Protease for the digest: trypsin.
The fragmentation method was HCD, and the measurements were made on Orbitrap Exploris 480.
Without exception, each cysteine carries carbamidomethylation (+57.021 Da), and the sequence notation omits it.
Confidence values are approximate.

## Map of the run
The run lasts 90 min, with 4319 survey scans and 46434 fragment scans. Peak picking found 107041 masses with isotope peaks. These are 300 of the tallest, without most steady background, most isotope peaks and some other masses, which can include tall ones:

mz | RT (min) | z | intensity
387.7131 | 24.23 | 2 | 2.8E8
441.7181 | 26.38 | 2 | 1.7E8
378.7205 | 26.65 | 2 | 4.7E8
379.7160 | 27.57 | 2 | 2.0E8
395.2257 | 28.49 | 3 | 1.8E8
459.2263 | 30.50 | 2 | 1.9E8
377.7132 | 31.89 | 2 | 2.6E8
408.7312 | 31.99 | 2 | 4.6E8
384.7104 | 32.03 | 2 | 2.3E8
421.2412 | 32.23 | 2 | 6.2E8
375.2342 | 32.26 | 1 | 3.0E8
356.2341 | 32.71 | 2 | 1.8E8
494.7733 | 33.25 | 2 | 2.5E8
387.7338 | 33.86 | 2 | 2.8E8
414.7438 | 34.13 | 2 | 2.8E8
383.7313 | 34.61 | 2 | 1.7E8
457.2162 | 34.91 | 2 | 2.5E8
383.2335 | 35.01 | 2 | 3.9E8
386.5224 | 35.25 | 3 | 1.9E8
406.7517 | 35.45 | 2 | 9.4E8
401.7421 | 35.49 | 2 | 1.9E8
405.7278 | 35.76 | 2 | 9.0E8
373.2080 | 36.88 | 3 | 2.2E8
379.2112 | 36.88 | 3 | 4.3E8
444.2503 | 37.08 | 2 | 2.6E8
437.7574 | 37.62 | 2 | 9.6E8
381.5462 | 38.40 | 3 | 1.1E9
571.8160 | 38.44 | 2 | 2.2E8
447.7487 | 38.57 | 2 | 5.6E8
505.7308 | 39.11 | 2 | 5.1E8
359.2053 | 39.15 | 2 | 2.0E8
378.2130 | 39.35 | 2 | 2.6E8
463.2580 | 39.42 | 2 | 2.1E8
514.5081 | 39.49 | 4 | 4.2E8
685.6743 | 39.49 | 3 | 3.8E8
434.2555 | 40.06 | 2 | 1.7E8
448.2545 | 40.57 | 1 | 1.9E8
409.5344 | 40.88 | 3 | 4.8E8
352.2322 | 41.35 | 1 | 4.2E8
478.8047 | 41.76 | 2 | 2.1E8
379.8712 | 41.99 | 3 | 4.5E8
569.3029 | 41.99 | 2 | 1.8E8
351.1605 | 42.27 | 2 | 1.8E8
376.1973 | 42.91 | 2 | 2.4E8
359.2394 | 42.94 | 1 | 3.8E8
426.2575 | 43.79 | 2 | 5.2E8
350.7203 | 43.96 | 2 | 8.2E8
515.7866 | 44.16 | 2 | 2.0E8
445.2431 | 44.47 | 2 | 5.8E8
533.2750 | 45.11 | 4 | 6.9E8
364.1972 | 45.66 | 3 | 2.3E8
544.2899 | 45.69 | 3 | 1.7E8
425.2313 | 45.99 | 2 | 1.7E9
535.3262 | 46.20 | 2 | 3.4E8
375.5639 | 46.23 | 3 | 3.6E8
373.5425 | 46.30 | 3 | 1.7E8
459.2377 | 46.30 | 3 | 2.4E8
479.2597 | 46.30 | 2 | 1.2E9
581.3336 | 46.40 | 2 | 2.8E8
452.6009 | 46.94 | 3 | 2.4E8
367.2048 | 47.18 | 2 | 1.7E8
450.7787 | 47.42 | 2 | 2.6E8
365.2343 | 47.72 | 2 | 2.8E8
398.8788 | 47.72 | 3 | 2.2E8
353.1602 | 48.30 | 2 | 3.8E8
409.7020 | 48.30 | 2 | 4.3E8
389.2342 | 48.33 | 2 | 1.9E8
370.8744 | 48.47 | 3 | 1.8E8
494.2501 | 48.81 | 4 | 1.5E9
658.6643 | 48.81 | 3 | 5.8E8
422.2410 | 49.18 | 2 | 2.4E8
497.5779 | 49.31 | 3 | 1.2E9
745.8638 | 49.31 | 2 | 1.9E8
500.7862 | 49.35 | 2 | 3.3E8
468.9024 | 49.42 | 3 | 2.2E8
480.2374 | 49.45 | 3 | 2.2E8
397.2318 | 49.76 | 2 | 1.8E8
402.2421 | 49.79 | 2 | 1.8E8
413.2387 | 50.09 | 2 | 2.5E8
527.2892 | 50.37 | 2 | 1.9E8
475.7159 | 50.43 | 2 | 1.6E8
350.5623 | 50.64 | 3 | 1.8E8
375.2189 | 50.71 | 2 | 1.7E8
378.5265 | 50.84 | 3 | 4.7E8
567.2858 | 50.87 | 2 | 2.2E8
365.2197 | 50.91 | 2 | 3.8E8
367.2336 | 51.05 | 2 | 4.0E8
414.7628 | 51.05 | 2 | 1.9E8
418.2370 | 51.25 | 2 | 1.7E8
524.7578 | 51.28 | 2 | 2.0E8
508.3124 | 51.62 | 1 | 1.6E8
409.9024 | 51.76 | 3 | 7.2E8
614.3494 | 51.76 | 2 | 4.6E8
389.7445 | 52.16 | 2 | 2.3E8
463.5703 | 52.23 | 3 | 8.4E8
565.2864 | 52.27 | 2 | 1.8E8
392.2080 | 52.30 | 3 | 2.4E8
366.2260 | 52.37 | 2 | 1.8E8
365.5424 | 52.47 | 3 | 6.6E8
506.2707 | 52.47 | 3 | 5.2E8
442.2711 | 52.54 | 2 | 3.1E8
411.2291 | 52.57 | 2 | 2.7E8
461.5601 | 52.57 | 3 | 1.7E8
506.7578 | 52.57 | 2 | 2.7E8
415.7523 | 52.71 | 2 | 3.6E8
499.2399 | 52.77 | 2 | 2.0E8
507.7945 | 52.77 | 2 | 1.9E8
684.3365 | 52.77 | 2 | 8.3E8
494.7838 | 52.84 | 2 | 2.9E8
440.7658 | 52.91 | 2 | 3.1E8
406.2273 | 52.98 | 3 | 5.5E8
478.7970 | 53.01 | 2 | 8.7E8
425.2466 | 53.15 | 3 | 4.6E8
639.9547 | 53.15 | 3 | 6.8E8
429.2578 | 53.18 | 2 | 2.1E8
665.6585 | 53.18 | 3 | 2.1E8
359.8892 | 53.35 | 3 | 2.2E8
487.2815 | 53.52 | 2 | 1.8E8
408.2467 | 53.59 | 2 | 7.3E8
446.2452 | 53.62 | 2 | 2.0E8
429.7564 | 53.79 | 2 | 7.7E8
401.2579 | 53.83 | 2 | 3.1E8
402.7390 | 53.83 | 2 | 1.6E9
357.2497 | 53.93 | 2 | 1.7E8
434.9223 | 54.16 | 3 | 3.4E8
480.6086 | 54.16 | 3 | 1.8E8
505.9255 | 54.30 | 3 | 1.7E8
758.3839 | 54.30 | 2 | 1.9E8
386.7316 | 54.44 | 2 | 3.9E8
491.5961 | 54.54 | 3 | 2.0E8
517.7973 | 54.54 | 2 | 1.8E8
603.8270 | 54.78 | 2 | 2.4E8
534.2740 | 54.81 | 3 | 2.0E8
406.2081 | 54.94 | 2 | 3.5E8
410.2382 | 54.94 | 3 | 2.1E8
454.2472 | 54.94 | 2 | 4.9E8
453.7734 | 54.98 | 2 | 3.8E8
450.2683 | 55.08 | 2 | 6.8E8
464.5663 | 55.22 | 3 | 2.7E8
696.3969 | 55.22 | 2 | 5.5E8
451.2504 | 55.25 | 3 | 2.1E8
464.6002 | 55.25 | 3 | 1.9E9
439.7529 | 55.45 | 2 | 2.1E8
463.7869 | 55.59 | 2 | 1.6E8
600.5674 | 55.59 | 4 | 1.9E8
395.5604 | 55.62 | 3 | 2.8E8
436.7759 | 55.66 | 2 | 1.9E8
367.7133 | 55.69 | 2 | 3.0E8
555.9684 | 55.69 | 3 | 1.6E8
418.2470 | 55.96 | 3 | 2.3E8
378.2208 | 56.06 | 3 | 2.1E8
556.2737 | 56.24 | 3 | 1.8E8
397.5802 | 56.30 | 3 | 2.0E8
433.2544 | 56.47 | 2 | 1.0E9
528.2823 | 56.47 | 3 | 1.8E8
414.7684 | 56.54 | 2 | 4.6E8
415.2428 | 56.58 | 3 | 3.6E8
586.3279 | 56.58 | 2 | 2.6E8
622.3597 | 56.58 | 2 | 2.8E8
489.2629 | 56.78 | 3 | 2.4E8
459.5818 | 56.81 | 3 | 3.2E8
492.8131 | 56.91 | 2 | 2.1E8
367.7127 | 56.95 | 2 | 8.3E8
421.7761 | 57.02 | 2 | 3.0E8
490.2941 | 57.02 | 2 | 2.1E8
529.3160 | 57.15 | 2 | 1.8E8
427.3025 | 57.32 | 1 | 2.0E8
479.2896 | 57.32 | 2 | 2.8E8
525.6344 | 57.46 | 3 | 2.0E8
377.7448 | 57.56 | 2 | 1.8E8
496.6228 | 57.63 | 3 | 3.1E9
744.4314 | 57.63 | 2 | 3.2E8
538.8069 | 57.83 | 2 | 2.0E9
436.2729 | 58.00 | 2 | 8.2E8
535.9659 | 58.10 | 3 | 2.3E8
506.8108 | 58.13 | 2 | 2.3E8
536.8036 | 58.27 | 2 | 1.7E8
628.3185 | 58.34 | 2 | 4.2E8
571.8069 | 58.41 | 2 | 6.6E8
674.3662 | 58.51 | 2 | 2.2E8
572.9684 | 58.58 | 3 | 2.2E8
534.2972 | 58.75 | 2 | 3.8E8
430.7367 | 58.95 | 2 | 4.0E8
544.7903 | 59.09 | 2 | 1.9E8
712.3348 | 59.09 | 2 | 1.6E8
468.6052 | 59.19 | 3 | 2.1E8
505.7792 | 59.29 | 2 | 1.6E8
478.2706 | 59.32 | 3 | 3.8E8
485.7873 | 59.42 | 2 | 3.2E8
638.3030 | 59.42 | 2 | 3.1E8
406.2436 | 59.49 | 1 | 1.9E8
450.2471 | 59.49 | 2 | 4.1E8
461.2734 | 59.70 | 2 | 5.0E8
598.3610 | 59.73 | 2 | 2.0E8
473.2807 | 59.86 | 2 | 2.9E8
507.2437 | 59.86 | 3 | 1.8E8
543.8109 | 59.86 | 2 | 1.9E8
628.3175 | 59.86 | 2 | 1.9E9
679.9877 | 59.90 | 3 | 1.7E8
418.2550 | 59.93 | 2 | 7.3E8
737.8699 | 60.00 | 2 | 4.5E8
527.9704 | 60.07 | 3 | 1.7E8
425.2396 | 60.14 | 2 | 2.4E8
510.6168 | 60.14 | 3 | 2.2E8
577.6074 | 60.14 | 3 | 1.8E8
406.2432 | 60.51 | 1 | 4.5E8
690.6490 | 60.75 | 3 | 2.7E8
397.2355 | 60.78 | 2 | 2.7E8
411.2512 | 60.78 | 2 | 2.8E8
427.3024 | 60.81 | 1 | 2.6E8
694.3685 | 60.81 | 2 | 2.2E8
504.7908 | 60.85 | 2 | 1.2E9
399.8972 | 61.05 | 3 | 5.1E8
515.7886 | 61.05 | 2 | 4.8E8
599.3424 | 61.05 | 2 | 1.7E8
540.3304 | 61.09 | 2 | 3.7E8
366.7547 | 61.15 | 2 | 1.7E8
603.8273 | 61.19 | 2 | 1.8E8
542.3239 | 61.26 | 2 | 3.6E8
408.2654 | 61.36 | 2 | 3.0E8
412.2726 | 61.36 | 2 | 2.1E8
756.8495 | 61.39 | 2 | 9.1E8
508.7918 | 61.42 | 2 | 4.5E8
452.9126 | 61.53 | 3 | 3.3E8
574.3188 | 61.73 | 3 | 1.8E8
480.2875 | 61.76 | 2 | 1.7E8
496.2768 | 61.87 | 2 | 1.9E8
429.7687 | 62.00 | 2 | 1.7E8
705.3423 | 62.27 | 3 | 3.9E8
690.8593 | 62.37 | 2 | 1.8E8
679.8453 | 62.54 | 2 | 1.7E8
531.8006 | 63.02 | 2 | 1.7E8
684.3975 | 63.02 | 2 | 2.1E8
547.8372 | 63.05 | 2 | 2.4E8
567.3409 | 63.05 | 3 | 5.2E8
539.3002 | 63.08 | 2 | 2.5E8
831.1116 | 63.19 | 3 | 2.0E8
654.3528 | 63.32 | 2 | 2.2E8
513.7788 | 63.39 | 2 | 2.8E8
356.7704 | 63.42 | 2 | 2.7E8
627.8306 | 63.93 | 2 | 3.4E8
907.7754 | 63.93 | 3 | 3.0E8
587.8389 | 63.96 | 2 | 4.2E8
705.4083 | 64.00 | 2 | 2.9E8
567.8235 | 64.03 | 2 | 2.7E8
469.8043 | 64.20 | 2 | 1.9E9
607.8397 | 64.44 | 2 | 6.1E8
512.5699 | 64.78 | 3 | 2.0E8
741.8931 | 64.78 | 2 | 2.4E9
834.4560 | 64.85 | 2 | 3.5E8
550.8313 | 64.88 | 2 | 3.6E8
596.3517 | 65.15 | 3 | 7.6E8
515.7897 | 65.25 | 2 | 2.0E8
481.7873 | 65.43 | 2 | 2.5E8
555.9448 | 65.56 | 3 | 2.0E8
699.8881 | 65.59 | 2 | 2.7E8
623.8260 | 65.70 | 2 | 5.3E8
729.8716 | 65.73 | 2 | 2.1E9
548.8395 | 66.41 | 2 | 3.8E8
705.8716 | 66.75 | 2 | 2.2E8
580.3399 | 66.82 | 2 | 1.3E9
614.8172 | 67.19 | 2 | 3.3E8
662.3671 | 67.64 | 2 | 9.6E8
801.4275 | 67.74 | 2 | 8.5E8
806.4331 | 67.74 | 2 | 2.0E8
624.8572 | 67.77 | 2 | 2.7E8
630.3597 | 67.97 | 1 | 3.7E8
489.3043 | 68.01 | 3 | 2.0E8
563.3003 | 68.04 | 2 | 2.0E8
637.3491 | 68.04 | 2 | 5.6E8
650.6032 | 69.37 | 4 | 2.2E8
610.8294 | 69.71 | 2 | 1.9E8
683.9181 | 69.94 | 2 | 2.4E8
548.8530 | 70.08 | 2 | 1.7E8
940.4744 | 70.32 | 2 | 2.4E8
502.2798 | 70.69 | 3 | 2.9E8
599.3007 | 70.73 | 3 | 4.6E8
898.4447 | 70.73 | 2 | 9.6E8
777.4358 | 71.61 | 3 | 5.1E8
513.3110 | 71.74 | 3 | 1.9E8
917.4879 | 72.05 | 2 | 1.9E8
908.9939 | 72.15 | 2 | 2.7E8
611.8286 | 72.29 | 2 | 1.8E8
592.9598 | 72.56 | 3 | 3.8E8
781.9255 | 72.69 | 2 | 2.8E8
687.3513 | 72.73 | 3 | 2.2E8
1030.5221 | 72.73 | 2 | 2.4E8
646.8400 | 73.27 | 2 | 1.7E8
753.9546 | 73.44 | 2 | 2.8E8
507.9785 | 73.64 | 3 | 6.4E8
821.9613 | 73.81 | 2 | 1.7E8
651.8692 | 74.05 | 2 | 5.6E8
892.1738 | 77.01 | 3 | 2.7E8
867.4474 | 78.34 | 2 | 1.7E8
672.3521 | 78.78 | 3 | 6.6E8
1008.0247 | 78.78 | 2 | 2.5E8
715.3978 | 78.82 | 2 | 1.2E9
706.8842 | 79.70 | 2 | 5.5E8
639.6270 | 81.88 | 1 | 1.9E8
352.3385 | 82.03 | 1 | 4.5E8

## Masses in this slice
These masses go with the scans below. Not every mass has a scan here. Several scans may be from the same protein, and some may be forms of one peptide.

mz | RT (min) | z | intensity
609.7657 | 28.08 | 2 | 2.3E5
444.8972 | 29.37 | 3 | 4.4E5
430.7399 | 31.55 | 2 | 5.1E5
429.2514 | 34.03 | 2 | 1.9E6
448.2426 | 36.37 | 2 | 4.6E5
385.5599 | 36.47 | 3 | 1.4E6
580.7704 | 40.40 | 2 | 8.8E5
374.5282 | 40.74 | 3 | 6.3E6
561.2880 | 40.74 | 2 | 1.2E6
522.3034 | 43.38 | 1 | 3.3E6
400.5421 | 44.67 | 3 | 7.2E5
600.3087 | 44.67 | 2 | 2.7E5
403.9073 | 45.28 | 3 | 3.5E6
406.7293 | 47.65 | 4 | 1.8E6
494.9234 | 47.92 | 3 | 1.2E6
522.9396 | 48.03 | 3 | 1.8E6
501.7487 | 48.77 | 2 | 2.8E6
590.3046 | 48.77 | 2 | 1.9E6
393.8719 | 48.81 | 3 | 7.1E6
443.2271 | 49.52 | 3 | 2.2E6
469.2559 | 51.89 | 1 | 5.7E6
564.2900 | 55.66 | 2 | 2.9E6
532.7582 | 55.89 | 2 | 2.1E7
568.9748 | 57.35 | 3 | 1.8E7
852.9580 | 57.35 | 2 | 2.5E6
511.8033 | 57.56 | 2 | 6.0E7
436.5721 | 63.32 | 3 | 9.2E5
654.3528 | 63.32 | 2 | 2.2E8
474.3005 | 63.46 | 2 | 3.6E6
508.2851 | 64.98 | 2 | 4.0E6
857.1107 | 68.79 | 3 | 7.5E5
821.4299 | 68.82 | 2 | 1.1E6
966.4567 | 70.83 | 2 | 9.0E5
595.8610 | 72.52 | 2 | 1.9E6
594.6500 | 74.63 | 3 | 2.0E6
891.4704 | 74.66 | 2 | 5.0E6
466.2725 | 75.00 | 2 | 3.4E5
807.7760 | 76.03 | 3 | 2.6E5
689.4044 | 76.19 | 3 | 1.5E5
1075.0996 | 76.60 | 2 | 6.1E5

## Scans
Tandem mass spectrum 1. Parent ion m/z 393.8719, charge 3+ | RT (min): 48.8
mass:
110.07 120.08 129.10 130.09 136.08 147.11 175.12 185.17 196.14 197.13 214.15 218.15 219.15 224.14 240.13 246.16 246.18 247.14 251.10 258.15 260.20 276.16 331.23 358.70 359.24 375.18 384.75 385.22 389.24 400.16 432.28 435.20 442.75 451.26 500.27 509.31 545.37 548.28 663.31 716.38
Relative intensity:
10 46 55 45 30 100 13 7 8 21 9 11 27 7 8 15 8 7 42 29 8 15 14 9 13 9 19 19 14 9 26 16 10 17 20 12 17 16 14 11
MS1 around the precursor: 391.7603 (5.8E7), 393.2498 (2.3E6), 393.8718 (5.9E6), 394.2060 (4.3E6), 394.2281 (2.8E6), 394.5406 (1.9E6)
Ion assignments:
y1 147.11
y2 276.16
y3 389.24
y7++ 451.26
b3 435.20
b4 548.28
b5 663.31
y1-H2O 129.10
y1-NH3 130.09
y2-H2O 258.15
y4-NH3 500.27
y7-NH3++ 442.75
a2 251.10
internal RID 385.22
imm Y 136.08
What it could be:
1. DYRIDQLEK, 0.99

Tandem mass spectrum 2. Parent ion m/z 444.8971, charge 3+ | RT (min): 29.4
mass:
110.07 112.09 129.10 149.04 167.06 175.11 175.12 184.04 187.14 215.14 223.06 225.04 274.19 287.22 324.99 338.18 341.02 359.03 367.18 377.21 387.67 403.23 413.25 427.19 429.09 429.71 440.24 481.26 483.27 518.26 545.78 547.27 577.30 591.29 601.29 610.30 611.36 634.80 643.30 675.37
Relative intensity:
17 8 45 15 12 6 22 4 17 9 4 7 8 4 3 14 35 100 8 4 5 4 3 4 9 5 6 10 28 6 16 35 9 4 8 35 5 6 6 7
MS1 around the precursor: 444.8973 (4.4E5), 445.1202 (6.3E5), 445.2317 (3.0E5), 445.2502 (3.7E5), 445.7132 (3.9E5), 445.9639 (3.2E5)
Ion assignments:
y1 175.12
y3 440.24
y4 577.30
y7++ 481.26
y8++ 545.78
y9++ 610.30
y9-H2O++ 601.29
a2 215.14
imm H 110.07
imm R-NH3 112.09
What it could be:
1. IEELRDHHQR, 0.99

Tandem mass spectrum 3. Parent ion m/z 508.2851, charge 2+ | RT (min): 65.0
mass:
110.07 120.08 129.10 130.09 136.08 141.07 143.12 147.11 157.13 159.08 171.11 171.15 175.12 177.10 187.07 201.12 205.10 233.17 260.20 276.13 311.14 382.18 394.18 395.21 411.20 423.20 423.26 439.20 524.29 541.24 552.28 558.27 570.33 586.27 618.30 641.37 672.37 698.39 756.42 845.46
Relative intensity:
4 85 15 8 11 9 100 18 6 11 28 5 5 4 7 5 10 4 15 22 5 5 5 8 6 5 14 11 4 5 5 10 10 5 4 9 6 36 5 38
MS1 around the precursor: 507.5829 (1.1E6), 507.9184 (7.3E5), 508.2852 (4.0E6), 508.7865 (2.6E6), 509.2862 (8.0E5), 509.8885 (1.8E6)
Ion assignments:
y1 147.11
y2 260.20
y4 570.33
y7 845.46
b2 171.11
y1-H2O 129.10
y1-NH3 130.09
a2 143.12
internal FG-CO 177.10
internal FG 205.10
internal GAF 276.13
internal YF 311.14
internal AFGY 439.20
imm F 120.08
imm Y 136.08
What it could be:
1. IGAFGYFIK, 0.65

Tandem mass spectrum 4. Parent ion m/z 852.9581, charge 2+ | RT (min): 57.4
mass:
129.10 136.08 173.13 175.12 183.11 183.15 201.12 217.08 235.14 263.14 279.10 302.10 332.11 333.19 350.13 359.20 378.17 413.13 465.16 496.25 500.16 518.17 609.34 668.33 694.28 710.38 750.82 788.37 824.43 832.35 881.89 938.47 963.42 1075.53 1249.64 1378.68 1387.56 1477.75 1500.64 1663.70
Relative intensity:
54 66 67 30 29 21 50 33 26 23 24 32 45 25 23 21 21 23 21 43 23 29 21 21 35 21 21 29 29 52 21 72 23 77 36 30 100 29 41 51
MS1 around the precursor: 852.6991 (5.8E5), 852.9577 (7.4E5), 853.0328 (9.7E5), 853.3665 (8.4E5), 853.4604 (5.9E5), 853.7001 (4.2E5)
Ion assignments:
y1 175.12
y3 359.20
y12 1249.64
y13 1378.68
y14 1477.75
b7-H2O 710.38
What it could be:
1. KVVEGTNGLFVAMPSR, 0.90

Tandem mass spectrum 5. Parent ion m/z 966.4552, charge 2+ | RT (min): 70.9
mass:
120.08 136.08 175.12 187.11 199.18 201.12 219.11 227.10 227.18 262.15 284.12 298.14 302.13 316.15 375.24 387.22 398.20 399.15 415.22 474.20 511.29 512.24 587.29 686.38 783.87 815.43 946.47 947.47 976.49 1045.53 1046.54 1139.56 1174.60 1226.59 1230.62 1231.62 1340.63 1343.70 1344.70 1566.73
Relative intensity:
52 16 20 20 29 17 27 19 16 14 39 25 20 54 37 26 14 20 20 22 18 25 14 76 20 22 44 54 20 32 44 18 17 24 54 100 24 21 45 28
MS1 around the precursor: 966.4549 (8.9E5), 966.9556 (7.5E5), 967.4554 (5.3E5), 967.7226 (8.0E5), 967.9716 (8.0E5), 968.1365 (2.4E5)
Ion assignments:
y1 175.12
y8 976.49
y9 1139.56
y10 1226.59
y11 1340.63
y13 1566.73
y13++ 783.87
b2 219.11
imm F 120.08
imm Y 136.08
What it could be:
1. FAFPENSYEELESLTR, 0.90

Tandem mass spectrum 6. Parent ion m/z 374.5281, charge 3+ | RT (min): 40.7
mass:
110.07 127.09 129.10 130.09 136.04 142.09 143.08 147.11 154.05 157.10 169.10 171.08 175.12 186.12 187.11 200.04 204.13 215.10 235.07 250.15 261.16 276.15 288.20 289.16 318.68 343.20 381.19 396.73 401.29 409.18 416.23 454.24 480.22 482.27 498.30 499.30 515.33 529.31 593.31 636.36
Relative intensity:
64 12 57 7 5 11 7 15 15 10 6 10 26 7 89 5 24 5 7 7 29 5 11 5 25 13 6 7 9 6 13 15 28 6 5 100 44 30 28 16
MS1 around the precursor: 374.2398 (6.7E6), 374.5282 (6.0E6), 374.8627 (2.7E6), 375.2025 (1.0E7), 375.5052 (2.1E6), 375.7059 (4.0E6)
Ion assignments:
y1 175.12
y2 289.16
y4 499.30
y4++ 250.15
y5 636.36
y5++ 318.68
y7++ 396.73
y8++ 454.24
b2 215.10
y4-NH3 482.27
a2 187.11
internal GV-CO 129.10
internal GV 157.10
internal DGVH 409.18
imm H 110.07
What it could be:
1. DVDGVHPINR, 0.99

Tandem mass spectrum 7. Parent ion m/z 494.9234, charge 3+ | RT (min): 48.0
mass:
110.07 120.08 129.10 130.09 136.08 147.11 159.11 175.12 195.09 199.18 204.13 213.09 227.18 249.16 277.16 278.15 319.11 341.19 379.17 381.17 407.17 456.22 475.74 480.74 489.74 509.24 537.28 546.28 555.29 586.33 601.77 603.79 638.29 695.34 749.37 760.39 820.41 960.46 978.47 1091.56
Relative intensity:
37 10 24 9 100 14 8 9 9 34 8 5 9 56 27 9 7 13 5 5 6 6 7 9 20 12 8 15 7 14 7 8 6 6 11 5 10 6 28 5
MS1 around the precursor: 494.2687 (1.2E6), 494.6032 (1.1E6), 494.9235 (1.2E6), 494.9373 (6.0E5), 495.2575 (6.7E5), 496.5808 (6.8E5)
Ion assignments:
y1 175.12
y5 586.33
y7 760.39
b4 509.24
imm H 110.07
What it could be:
1. HEIEITSSPNSLR, 0.90
Likely also present: YLIIGTAGHVDHGK/3 at m/z 494.27, with y1 147.11, y2 204.13, b2 277.16, y3 341.19, y4 456.22, y5 555.29, y7 749.37, y8 820.41, y10 978.47, y11 1091.56

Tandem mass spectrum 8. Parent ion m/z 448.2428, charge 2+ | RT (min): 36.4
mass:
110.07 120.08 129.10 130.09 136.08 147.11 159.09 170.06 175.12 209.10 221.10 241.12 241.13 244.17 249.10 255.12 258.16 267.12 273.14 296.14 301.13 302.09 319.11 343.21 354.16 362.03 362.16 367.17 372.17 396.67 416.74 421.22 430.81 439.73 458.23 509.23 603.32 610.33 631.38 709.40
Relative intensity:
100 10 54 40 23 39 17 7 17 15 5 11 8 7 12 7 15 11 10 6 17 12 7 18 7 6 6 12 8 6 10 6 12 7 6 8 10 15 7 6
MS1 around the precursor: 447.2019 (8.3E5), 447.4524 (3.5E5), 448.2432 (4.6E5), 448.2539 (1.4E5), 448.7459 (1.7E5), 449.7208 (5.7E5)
Ion assignments:
y1 147.11
y2 244.17
y6 610.33
y7 709.40
y1-H2O 129.10
y1-NH3 130.09
a2 258.16
parent-NH3++ 439.73
internal AH 209.10
internal SAH 296.14
internal SAHA 367.17
imm H 110.07
imm W 159.09
What it could be:
1. WVSAHAPK, 0.98

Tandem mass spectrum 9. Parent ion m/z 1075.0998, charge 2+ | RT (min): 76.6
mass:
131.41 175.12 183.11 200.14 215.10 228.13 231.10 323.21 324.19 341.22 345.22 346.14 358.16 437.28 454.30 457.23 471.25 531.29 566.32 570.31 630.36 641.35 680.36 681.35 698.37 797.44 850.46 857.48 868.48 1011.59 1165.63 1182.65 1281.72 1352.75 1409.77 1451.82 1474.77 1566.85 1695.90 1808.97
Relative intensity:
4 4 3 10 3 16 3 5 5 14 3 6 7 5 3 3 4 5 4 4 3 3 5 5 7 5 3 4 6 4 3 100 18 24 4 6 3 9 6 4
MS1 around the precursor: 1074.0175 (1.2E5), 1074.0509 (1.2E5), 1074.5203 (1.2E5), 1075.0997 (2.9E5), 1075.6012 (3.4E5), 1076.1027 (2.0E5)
Ion assignments:
y1 175.12
y3 345.22
y5 531.29
y6 630.36
y8 857.48
y11 1182.65
y12 1281.72
y13 1352.75
y14 1451.82
y15 1566.85
y16 1695.90
y17 1808.97
b2 228.13
b3 341.22
b4 454.30
b6 698.37
b7 797.44
b8 868.48
y11-NH3 1165.63
b3-H2O 323.21
b3-NH3 324.19
b4-NH3 437.28
b5-NH3 566.32
b6-H2O 680.36
b6-NH3 681.35
b8-H2O 850.46
a2 200.14
internal DV 215.10
internal LED 358.16
internal LEDV 457.23
internal ILED 471.25
What it could be:
1. QVILEDVAVPVENIVGELGR, 0.99

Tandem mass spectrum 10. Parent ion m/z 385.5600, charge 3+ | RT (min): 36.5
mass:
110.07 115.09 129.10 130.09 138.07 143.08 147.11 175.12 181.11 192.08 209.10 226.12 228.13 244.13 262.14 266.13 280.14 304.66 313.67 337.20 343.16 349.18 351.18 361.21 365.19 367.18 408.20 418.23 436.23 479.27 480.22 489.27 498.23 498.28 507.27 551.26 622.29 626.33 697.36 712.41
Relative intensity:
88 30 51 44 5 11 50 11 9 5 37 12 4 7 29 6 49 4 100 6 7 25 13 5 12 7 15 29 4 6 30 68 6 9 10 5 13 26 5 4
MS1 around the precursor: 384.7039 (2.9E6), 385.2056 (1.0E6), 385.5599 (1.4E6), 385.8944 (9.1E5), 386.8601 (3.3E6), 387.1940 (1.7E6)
Ion assignments: none made
What it could be: no reliable match

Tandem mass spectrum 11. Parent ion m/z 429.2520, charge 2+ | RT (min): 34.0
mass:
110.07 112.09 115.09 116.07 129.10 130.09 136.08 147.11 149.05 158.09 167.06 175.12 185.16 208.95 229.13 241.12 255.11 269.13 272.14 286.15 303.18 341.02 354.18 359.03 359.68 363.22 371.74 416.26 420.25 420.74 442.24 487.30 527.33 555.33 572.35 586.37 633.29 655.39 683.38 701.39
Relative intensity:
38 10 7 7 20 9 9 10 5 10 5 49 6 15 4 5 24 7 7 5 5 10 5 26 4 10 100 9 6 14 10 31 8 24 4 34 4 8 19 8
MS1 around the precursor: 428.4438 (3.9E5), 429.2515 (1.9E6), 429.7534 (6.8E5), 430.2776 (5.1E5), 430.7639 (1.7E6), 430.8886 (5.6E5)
Ion assignments:
y1 175.12
y2 303.18
y3 416.26
y4 487.30
y5 586.37
y6++ 371.74
b2 272.14
b4 442.24
b5 555.33
b6 683.38
y1-NH3 158.09
y2-NH3 286.15
y6-NH3++ 363.22
b2-NH3 255.11
b3-NH3 354.18
a5 527.33
a6 655.39
parent-H2O++ 420.25
parent-NH3++ 420.74
imm R-NH3 112.09
What it could be:
1. DRVALQR, 0.99

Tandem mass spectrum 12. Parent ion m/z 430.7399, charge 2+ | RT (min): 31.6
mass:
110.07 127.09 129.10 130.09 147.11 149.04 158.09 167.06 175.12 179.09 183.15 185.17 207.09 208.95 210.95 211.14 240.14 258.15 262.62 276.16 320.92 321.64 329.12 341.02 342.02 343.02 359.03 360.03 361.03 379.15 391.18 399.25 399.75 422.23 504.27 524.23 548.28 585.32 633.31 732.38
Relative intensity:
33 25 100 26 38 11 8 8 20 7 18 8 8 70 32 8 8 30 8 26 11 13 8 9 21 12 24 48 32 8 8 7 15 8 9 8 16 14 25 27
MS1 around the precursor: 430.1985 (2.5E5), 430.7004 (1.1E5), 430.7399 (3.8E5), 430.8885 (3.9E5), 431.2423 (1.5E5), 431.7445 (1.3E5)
Ion assignments:
y1 147.11
y2 276.16
y4 504.27
y5 633.31
y6 732.38
b5 585.32
y1-H2O 129.10
y1-NH3 130.09
y2-H2O 258.15
b2-NH3 211.14
parent-NH3++ 422.23
What it could be:
1. KVEVEEK, 0.99

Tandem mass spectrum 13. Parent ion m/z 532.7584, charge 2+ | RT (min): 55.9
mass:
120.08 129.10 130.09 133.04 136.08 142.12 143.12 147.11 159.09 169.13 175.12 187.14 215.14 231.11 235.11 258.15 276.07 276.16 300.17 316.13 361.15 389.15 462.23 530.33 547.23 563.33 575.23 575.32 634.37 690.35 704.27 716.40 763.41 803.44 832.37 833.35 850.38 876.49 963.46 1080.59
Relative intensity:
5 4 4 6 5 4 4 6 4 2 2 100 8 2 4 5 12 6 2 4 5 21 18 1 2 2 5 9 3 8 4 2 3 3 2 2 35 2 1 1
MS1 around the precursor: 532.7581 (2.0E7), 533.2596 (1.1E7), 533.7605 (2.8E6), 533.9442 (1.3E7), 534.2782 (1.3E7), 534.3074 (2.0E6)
Ion assignments:
y1 147.11
y2 276.16
y3 462.23
y4 575.32
y5 690.35
y6 850.38
y7 963.46
b2 215.14
y1-H2O 129.10
y1-NH3 130.09
y2-H2O 258.15
y6-H2O 832.37
y6-NH3 833.35
a2 187.14
internal CD 276.07
internal IW 300.17
internal WE 316.13
internal ICD 389.15
internal CDIW 575.23
imm C(cam) 133.04
imm W 159.09
What it could be:
1. TICDIWEK, 0.99

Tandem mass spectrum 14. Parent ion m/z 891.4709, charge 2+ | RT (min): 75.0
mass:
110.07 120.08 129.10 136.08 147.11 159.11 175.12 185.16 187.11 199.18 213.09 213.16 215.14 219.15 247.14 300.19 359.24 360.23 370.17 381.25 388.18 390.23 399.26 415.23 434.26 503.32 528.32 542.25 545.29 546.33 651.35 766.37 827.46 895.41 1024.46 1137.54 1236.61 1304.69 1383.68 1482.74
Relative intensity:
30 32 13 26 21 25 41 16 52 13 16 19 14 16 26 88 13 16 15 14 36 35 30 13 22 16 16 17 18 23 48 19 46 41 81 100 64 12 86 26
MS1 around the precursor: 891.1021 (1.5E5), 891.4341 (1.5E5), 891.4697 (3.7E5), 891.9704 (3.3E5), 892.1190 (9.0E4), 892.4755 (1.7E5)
Ion assignments:
y1 175.12
y3 359.24
y5 651.35
y6 766.37
y7 895.41
y8 1024.46
y9 1137.54
y10 1236.61
y11 1383.68
y12 1482.74
b2 187.11
b3 300.19
b4 399.26
b5 546.33
b4-H2O 381.25
b5-H2O 528.32
a2 159.11
internal VI-CO 185.16
internal VI 213.16
internal VF-CO 219.15
internal VF 247.14
internal IVF 360.23
imm F 120.08
imm Y 136.08
What it could be:
1. SVIVFVLEEDYEAIR, 0.99

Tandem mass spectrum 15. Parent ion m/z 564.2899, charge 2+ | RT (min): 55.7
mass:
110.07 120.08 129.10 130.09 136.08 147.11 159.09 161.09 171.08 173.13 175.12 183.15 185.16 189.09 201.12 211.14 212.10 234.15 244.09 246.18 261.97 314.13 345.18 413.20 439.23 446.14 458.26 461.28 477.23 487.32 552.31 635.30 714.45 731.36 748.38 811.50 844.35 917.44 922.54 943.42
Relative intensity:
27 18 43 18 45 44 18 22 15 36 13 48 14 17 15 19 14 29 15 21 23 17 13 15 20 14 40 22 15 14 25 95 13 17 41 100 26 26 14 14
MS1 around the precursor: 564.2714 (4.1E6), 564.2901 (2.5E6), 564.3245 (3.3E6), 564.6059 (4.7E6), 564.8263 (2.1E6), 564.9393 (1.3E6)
Ion assignments:
y1 147.11
y2 246.18
y4 458.26
y7 731.36
y8 917.44
b2 211.14
y1-H2O 129.10
y1-NH3 130.09
a2 183.15
imm W 159.09
What it could be:
1. PLWSADPDVK, 0.99

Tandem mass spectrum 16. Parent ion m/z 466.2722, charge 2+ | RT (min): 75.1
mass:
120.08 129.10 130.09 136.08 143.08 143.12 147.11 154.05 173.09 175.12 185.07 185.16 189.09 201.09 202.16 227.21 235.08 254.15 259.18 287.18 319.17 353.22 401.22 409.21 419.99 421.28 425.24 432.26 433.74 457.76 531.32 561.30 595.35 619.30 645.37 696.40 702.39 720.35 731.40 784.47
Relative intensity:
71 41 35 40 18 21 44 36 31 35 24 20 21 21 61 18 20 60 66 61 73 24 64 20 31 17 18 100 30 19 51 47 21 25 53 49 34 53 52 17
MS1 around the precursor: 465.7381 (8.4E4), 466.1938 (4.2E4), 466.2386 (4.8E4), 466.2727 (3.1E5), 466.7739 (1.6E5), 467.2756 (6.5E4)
Ion assignments:
y1 175.12
y3 319.17
y4 432.26
y5 531.32
b3 401.22
parent-NH3++ 457.76
What it could be:
1. TLWVISGR, 0.30
2. TLWVLSGR, 0.30

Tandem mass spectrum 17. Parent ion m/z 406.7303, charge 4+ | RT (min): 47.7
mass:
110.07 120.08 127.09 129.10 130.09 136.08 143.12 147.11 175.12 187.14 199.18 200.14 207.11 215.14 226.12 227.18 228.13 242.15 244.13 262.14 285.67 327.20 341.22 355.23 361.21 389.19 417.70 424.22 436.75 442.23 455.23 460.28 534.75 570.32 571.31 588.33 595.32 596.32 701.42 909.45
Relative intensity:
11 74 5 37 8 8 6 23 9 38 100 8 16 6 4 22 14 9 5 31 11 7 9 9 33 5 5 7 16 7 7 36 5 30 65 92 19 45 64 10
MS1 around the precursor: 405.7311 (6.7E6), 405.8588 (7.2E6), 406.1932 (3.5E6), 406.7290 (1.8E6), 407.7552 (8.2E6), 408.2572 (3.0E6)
Ion assignments:
y1 175.12
y8 909.45
y8++ 455.23
b3 341.22
b5-NH3 570.32
imm H 110.07
imm F 120.08
What it could be:
1. IVQVFKPDHANISR, 0.60

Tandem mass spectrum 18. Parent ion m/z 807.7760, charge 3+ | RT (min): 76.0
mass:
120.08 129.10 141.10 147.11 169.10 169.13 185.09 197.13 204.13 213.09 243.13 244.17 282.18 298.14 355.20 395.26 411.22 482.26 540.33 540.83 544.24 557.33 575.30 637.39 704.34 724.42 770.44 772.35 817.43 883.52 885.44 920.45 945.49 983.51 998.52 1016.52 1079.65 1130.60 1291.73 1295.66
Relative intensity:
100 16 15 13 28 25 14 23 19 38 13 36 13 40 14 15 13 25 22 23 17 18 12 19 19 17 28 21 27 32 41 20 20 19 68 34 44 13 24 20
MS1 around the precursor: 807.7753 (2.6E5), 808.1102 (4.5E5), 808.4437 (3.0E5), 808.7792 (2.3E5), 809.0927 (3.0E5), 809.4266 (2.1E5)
Ion assignments:
y1 147.11
y2 244.17
y5 557.33
y7 770.44
y8 883.52
y10 1079.65
y10++ 540.33
y12 1291.73
b2 169.10
b3 282.18
b4 395.26
b6 637.39
b7 724.42
b9 983.51
b10 1130.60
y1-H2O 129.10
y3-H2O 355.20
a2 141.10
internal PV-CO 169.13
internal PD-CO 185.09
internal PV 197.13
internal PD 213.09
internal LE 243.13
internal AIEP 411.22
imm F 120.08
y10++ isotope 540.83
What it could be:
1. APIILESMQFPDPVINVAIEPK, 0.99
Likely also present: IPEGM(+15.99)IDLLPAELAQLEELEGK/3 at m/z 808.76, with y2 204.13, b5 544.24, y5 575.30, y6 704.34, b7 772.35, y7 817.43, b8 885.44, y8 945.49, b9 998.52, y9 1016.52, b12 1295.66

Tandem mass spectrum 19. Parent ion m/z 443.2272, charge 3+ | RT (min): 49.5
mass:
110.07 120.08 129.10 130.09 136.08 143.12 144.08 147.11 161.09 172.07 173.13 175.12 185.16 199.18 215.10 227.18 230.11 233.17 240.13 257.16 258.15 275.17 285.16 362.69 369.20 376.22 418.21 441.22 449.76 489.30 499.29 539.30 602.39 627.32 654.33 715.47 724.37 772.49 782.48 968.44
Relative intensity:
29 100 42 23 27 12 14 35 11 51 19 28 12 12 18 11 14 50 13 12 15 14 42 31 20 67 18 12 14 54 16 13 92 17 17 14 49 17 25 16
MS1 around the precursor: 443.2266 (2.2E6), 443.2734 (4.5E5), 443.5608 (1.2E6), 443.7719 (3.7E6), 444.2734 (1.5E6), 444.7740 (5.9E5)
Ion assignments:
y1 175.12
y3 441.22
y5 627.32
y6 724.37
y6++ 362.69
y8 968.44
y7-H2O++ 418.21
a2 233.17
imm H 110.07
imm F 120.08
What it could be:
1. FIVDEPSVHER, 0.99
Likely also present: NGLLITQK/2 at m/z 443.77, with y1 147.11, b2 172.07, y2 275.17, b3 285.16, y3 376.22, y4 489.30, y5 602.39, y6 715.47, y7 772.49

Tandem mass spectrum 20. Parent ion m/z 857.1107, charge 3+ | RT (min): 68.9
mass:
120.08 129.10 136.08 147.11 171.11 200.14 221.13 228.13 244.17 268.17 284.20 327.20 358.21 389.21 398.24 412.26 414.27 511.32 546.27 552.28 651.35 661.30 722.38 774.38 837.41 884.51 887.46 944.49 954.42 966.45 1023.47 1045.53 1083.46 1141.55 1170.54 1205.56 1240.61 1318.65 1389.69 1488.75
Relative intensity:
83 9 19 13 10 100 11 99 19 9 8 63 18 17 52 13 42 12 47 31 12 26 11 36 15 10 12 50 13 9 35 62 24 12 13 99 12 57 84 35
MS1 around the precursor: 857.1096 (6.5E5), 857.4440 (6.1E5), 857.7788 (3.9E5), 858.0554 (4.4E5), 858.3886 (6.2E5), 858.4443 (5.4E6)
Ion assignments:
y1 147.11
y4 414.27
y8 884.51
b2 171.11
b12 1141.55
b13 1240.61
y1-H2O 129.10
a3 244.17
What it could be:
1. AVTVTHADTSTGVMSNLEELVPAVK, 0.90
Likely also present: SPYSLYNEEFATFGEDAVYNQK/3 at m/z 858.06, with y3 389.21, y4 552.28, y5 651.35, y6 722.38, y7 837.41, b8 954.42, y8 966.45, y9 1023.47, b9 1083.46, y10 1170.54

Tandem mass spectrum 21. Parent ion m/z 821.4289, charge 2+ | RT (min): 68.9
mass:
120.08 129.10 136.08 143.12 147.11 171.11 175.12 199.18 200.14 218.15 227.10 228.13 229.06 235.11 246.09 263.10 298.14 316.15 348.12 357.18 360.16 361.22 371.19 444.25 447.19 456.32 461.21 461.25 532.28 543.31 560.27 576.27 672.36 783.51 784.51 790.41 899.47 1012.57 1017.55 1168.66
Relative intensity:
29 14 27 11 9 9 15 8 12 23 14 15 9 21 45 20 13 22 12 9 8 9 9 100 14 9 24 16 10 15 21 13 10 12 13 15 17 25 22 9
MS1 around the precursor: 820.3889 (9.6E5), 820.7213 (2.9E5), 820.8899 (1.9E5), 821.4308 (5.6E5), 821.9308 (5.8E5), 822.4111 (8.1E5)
Ion assignments:
y1 147.11
y2 218.15
y4 444.25
y5 543.31
y6 672.36
y9 1012.57
y11 1168.66
b2 246.09
y1-H2O 129.10
y2-H2O 200.14
b2-NH3 229.06
internal PEA 298.14
internal NIE 357.18
What it could be:
1. MNLDGVINIEVPEAK, 0.99

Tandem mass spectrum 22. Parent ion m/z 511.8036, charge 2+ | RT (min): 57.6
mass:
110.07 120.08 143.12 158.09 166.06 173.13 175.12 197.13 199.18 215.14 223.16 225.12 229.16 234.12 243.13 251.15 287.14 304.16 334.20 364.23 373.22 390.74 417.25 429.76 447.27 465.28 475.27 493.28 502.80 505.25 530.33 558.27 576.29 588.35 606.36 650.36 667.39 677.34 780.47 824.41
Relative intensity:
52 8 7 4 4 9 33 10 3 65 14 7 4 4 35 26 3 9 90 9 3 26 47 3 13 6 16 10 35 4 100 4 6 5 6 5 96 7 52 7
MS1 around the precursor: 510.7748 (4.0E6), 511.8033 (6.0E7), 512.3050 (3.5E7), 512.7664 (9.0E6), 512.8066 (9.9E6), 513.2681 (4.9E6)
Ion assignments:
y1 175.12
y2 304.16
y3 417.25
y4 530.33
y5 667.39
y5++ 334.20
y6 780.47
y6++ 390.74
b2 243.13
b4 493.28
b5 606.36
y1-NH3 158.09
y2-NH3 287.14
y5-NH3 650.36
b2-H2O 225.12
b4-H2O 475.27
b5-H2O 588.35
a2 215.14
a4 465.28
parent-H2O++ 502.80
internal LH-CO 223.16
internal LH 251.15
internal LLH 364.23
imm H 110.07
What it could be:
1. ELLHLLER, 0.99
Likely also present: SLFTAGLCR/2 at m/z 512.77, with y4 505.25, y5 576.29, y6 677.34, y7 824.41

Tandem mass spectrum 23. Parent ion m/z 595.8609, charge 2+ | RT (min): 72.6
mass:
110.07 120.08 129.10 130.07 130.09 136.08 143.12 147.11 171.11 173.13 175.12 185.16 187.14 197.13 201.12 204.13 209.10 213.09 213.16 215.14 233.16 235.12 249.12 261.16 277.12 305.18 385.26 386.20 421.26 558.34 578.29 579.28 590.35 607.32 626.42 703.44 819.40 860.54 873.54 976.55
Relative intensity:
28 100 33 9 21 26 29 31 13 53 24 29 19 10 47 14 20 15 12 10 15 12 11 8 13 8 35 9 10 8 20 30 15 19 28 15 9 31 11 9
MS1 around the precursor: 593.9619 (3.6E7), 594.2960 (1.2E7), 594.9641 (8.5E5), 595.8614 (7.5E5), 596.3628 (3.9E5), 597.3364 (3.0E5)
Ion assignments:
y1 147.11
y6 590.35
y7 703.44
y9 873.54
b2 171.11
y1-H2O 129.10
y1-NH3 130.09
y2-NH3 201.12
a2 143.12
imm F 120.08
What it could be:
1. GLFGLLGTTLAK, 0.90

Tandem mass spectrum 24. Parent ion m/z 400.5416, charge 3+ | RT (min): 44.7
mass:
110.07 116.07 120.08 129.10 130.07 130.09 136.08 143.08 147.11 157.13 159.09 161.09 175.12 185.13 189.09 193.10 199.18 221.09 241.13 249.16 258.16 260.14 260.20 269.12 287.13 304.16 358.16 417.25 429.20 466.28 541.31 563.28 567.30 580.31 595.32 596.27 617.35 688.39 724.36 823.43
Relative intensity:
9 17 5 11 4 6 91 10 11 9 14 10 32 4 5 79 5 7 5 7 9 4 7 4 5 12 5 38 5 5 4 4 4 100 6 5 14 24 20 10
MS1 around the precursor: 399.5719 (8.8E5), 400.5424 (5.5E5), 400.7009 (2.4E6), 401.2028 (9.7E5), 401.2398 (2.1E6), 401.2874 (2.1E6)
Ion assignments:
y1 147.11
y3 466.28
y4 595.32
y5 724.36
y6 823.43
b2 189.09
y1-H2O 129.10
y1-NH3 130.09
a2 161.09
internal VEE 358.16
imm Y 136.08
imm W 159.09
What it could be:
1. STWVEEYRK via the M+2 peak, 0.85

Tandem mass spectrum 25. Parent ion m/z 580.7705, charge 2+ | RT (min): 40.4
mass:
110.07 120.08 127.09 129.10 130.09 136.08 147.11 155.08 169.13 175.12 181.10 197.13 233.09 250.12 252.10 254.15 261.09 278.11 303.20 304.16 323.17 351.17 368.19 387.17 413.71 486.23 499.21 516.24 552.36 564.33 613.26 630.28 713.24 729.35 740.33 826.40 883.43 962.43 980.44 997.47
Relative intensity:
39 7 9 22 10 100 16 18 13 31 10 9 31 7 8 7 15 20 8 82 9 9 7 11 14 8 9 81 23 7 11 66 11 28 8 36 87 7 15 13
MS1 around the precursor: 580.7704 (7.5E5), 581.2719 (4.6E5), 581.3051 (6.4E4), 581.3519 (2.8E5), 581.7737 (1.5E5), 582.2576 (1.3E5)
Ion assignments:
y1 175.12
y2 304.16
y4 516.24
y5 630.28
y6 729.35
y7 826.40
y7++ 413.71
y8 883.43
y9 997.47
b2 278.11
y4-NH3 499.21
y5-NH3 613.26
y9-NH3 980.44
b2-NH3 261.09
a2 250.12
internal GP-CO 127.09
internal GP 155.08
internal PV-CO 169.13
internal PV 197.13
internal GPV 254.15
internal NGPV 368.19
imm Y 136.08
What it could be:
1. YNGPVNPDER, 0.99

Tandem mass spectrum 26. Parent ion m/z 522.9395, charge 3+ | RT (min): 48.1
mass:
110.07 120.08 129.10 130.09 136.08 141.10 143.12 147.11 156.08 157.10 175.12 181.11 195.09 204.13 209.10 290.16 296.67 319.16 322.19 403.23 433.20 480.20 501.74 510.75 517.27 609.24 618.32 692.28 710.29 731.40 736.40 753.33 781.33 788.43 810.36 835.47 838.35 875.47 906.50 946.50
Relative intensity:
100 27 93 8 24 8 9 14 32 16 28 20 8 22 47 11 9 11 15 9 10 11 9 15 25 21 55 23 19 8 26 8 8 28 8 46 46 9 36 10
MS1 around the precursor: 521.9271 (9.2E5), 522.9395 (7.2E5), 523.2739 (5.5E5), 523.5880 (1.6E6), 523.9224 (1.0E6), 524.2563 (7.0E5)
Ion assignments:
y1 156.08
b10-H2O++ 510.75
parent-NH3+++ 517.27
imm H 110.07
imm F 120.08
What it could be:
1. GRPATHTETSILFH, 0.35

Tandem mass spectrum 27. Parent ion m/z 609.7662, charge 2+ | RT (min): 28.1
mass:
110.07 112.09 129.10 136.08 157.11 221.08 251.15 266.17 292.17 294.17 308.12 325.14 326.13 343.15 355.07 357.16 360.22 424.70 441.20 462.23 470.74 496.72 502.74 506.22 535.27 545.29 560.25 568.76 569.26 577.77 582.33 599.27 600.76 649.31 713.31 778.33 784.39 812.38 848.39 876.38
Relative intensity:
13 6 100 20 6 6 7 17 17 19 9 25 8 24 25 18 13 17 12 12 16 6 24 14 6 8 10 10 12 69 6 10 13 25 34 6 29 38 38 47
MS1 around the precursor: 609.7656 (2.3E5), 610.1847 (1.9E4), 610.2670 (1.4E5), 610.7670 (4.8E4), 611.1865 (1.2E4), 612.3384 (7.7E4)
Ion assignments:
y4 569.26
y6 713.31
y6++ 357.16
y7 876.38
y1-H2O 157.11
parent-H2O++ 600.76
imm R-NH3 112.09
imm Y 136.08
What it could be:
1. NEVYSGCYAR, 0.25

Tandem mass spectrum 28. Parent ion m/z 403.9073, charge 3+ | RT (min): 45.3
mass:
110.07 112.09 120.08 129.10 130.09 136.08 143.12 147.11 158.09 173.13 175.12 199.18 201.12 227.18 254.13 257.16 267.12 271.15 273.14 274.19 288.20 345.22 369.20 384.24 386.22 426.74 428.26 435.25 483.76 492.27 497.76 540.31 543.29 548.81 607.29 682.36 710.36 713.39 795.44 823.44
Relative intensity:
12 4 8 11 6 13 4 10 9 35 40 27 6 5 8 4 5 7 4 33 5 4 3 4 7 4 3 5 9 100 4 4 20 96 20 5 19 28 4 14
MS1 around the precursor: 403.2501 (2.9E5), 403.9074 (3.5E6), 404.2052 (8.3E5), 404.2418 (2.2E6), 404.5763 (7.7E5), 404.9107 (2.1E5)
Ion assignments:
y1 175.12
y2 274.19
y6 713.39
y7++ 435.25
y8++ 492.27
y9++ 548.81
b2 227.18
y1-NH3 158.09
y2-NH3 257.16
y7-NH3++ 426.74
y8-NH3++ 483.76
y9-NH3++ 540.31
a2 199.18
internal NR 271.15
internal LNR 384.24
imm R-NH3 112.09
What it could be:
1. LLNRPNVEVR, 0.99

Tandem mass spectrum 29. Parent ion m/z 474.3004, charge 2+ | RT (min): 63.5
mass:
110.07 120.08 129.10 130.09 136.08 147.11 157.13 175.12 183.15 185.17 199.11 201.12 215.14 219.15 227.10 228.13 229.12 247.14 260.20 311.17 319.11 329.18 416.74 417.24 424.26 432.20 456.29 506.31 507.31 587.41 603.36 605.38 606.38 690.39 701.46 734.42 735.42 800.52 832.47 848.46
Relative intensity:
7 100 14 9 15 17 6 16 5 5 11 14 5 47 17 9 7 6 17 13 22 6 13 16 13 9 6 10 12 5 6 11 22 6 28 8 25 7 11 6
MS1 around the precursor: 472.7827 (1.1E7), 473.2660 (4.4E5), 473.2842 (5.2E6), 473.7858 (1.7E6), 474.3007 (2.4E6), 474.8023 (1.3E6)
Ion assignments:
y1 147.11
y2 260.20
y5 587.41
y6 701.46
y7 800.52
b2 247.14
y1-H2O 129.10
y1-NH3 130.09
a2 219.15
internal LT 215.14
internal NL 228.13
internal NLT-H2O 311.17
internal NLT 329.18
imm F 120.08
What it could be:
1. FVNLTILK, 0.99

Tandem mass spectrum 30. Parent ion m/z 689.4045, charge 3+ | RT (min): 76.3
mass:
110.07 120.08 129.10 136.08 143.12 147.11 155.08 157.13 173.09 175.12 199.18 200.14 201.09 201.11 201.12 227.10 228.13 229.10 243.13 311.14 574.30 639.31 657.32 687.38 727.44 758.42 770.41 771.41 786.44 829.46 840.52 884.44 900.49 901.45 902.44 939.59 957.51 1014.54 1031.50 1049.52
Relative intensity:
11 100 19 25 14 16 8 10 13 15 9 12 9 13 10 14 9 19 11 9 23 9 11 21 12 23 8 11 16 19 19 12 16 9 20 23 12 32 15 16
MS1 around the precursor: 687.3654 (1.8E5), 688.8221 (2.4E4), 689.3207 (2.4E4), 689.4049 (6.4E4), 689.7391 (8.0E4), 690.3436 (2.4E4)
Ion assignments:
y1 175.12
y5 574.30
y6 687.38
y7 758.42
y8 829.46
y9 900.49
y10 957.51
y11 1014.54
b7 727.44
b8 840.52
b9 939.59
internal LGG 228.13
What it could be:
1. KVSLADLIVLGGAAAIEQAAR, 0.99

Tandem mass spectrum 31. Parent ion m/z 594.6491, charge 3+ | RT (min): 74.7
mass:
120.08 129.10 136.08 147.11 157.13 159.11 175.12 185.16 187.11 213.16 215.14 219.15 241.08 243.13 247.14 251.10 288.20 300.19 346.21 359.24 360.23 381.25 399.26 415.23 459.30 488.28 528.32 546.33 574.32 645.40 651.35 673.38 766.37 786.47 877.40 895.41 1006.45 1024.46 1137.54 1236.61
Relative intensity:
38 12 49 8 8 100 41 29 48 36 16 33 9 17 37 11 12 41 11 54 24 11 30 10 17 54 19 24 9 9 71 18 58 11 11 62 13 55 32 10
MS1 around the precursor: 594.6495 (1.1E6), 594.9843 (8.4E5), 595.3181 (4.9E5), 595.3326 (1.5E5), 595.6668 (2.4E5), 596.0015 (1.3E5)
The same neutral mass as scan 14, in a different charge state and at about the same time. Recurring here: scan 14's y1, y3, y5, y6, y7, y8, y9 and y10.
Ion assignments:
y1 175.12
y2 288.20
y3 359.24
y4 488.28
y5 651.35
y6 766.37
y7 895.41
y8 1024.46
y9 1137.54
y10 1236.61
b2 187.11
b3 300.19
b4 399.26
b5 546.33
b6 645.40
y7-H2O 877.40
y8-H2O 1006.45
b4-H2O 381.25
b5-H2O 528.32
a2 159.11
internal VI-CO 185.16
internal VI 213.16
internal LE-CO 215.14
internal VF-CO 219.15
internal LE 243.13
internal VF 247.14
internal VFV 346.21
internal IVF 360.23
internal VIVF 459.30
imm F 120.08
imm Y 136.08
What it could be:
1. SVIVFVLEEDYEAIR, 0.99

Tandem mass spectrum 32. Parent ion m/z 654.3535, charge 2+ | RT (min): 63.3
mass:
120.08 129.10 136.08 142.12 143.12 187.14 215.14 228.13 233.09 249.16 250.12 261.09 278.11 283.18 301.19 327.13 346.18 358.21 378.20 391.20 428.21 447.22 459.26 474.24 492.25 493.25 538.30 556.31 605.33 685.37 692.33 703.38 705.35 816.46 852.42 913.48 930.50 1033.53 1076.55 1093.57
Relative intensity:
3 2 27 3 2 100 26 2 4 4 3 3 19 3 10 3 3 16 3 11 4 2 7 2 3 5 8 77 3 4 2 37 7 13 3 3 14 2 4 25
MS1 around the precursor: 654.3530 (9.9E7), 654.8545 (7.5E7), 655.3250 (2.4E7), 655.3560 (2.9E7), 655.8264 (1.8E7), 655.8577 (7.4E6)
Ion assignments:
y3 301.19
y4 358.21
y5 459.26
y6 556.31
y7 703.38
y8 816.46
y9 930.50
y10 1093.57
b2 215.14
b3 378.20
b4 492.25
b5 605.33
y1-H2O 129.10
y3-H2O 283.18
y6-H2O 538.30
y7-H2O 685.37
y9-NH3 913.48
y10-NH3 1076.55
b4-H2O 474.24
a2 187.14
internal NL 228.13
internal YN-CO 250.12
internal YN 278.11
internal FPT 346.18
internal IYN 391.20
imm F 120.08
imm Y 136.08
What it could be:
1. TIYNLFPTGPGK, 0.99

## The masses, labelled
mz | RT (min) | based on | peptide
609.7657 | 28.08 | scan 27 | NEVYSGCYAR (only a guess)
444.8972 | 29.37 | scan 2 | IEELRDHHQR
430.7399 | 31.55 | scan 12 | KVEVEEK
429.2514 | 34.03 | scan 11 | DRVALQR
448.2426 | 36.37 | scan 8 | WVSAHAPK
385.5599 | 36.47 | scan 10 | no label
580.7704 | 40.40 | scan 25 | YNGPVNPDER
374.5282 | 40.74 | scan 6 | DVDGVHPINR
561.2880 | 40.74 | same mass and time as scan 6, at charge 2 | DVDGVHPINR
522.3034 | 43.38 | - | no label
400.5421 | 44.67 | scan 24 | STWVEEYRK via the M+2 peak
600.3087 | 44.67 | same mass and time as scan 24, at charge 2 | STWVEEYRK via the M+2 peak
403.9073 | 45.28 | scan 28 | LLNRPNVEVR
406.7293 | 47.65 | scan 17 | IVQVFKPDHANISR (uncertain)
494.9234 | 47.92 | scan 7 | HEIEITSSPNSLR
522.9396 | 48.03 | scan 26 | GRPATHTETSILFH (only a guess)
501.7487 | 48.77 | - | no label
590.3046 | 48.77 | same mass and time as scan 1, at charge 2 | DYRIDQLEK
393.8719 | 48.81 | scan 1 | DYRIDQLEK
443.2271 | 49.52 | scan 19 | FIVDEPSVHER
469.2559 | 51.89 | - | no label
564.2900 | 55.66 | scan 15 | PLWSADPDVK
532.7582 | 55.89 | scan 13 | TICDIWEK
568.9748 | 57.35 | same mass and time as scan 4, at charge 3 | KVVEGTNGLFVAMPSR
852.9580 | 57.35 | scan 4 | KVVEGTNGLFVAMPSR
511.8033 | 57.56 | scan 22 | ELLHLLER
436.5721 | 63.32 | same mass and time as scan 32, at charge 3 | TIYNLFPTGPGK
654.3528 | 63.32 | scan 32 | TIYNLFPTGPGK
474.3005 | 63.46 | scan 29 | FVNLTILK
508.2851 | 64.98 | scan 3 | IGAFGYFIK (uncertain)
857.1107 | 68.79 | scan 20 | AVTVTHADTSTGVMSNLEELVPAVK
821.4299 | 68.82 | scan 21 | MNLDGVINIEVPEAK
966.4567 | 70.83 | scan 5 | FAFPENSYEELESLTR
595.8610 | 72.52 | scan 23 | GLFGLLGTTLAK
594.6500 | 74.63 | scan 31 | SVIVFVLEEDYEAIR
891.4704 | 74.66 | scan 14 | SVIVFVLEEDYEAIR
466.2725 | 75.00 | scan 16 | TLWVISGR (only a guess)
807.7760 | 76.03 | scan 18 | APIILESMQFPDPVINVAIEPK
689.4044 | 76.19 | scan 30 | KVSLADLIVLGGAAAIEQAAR
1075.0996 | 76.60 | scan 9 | QVILEDVAVPVENIVGELGR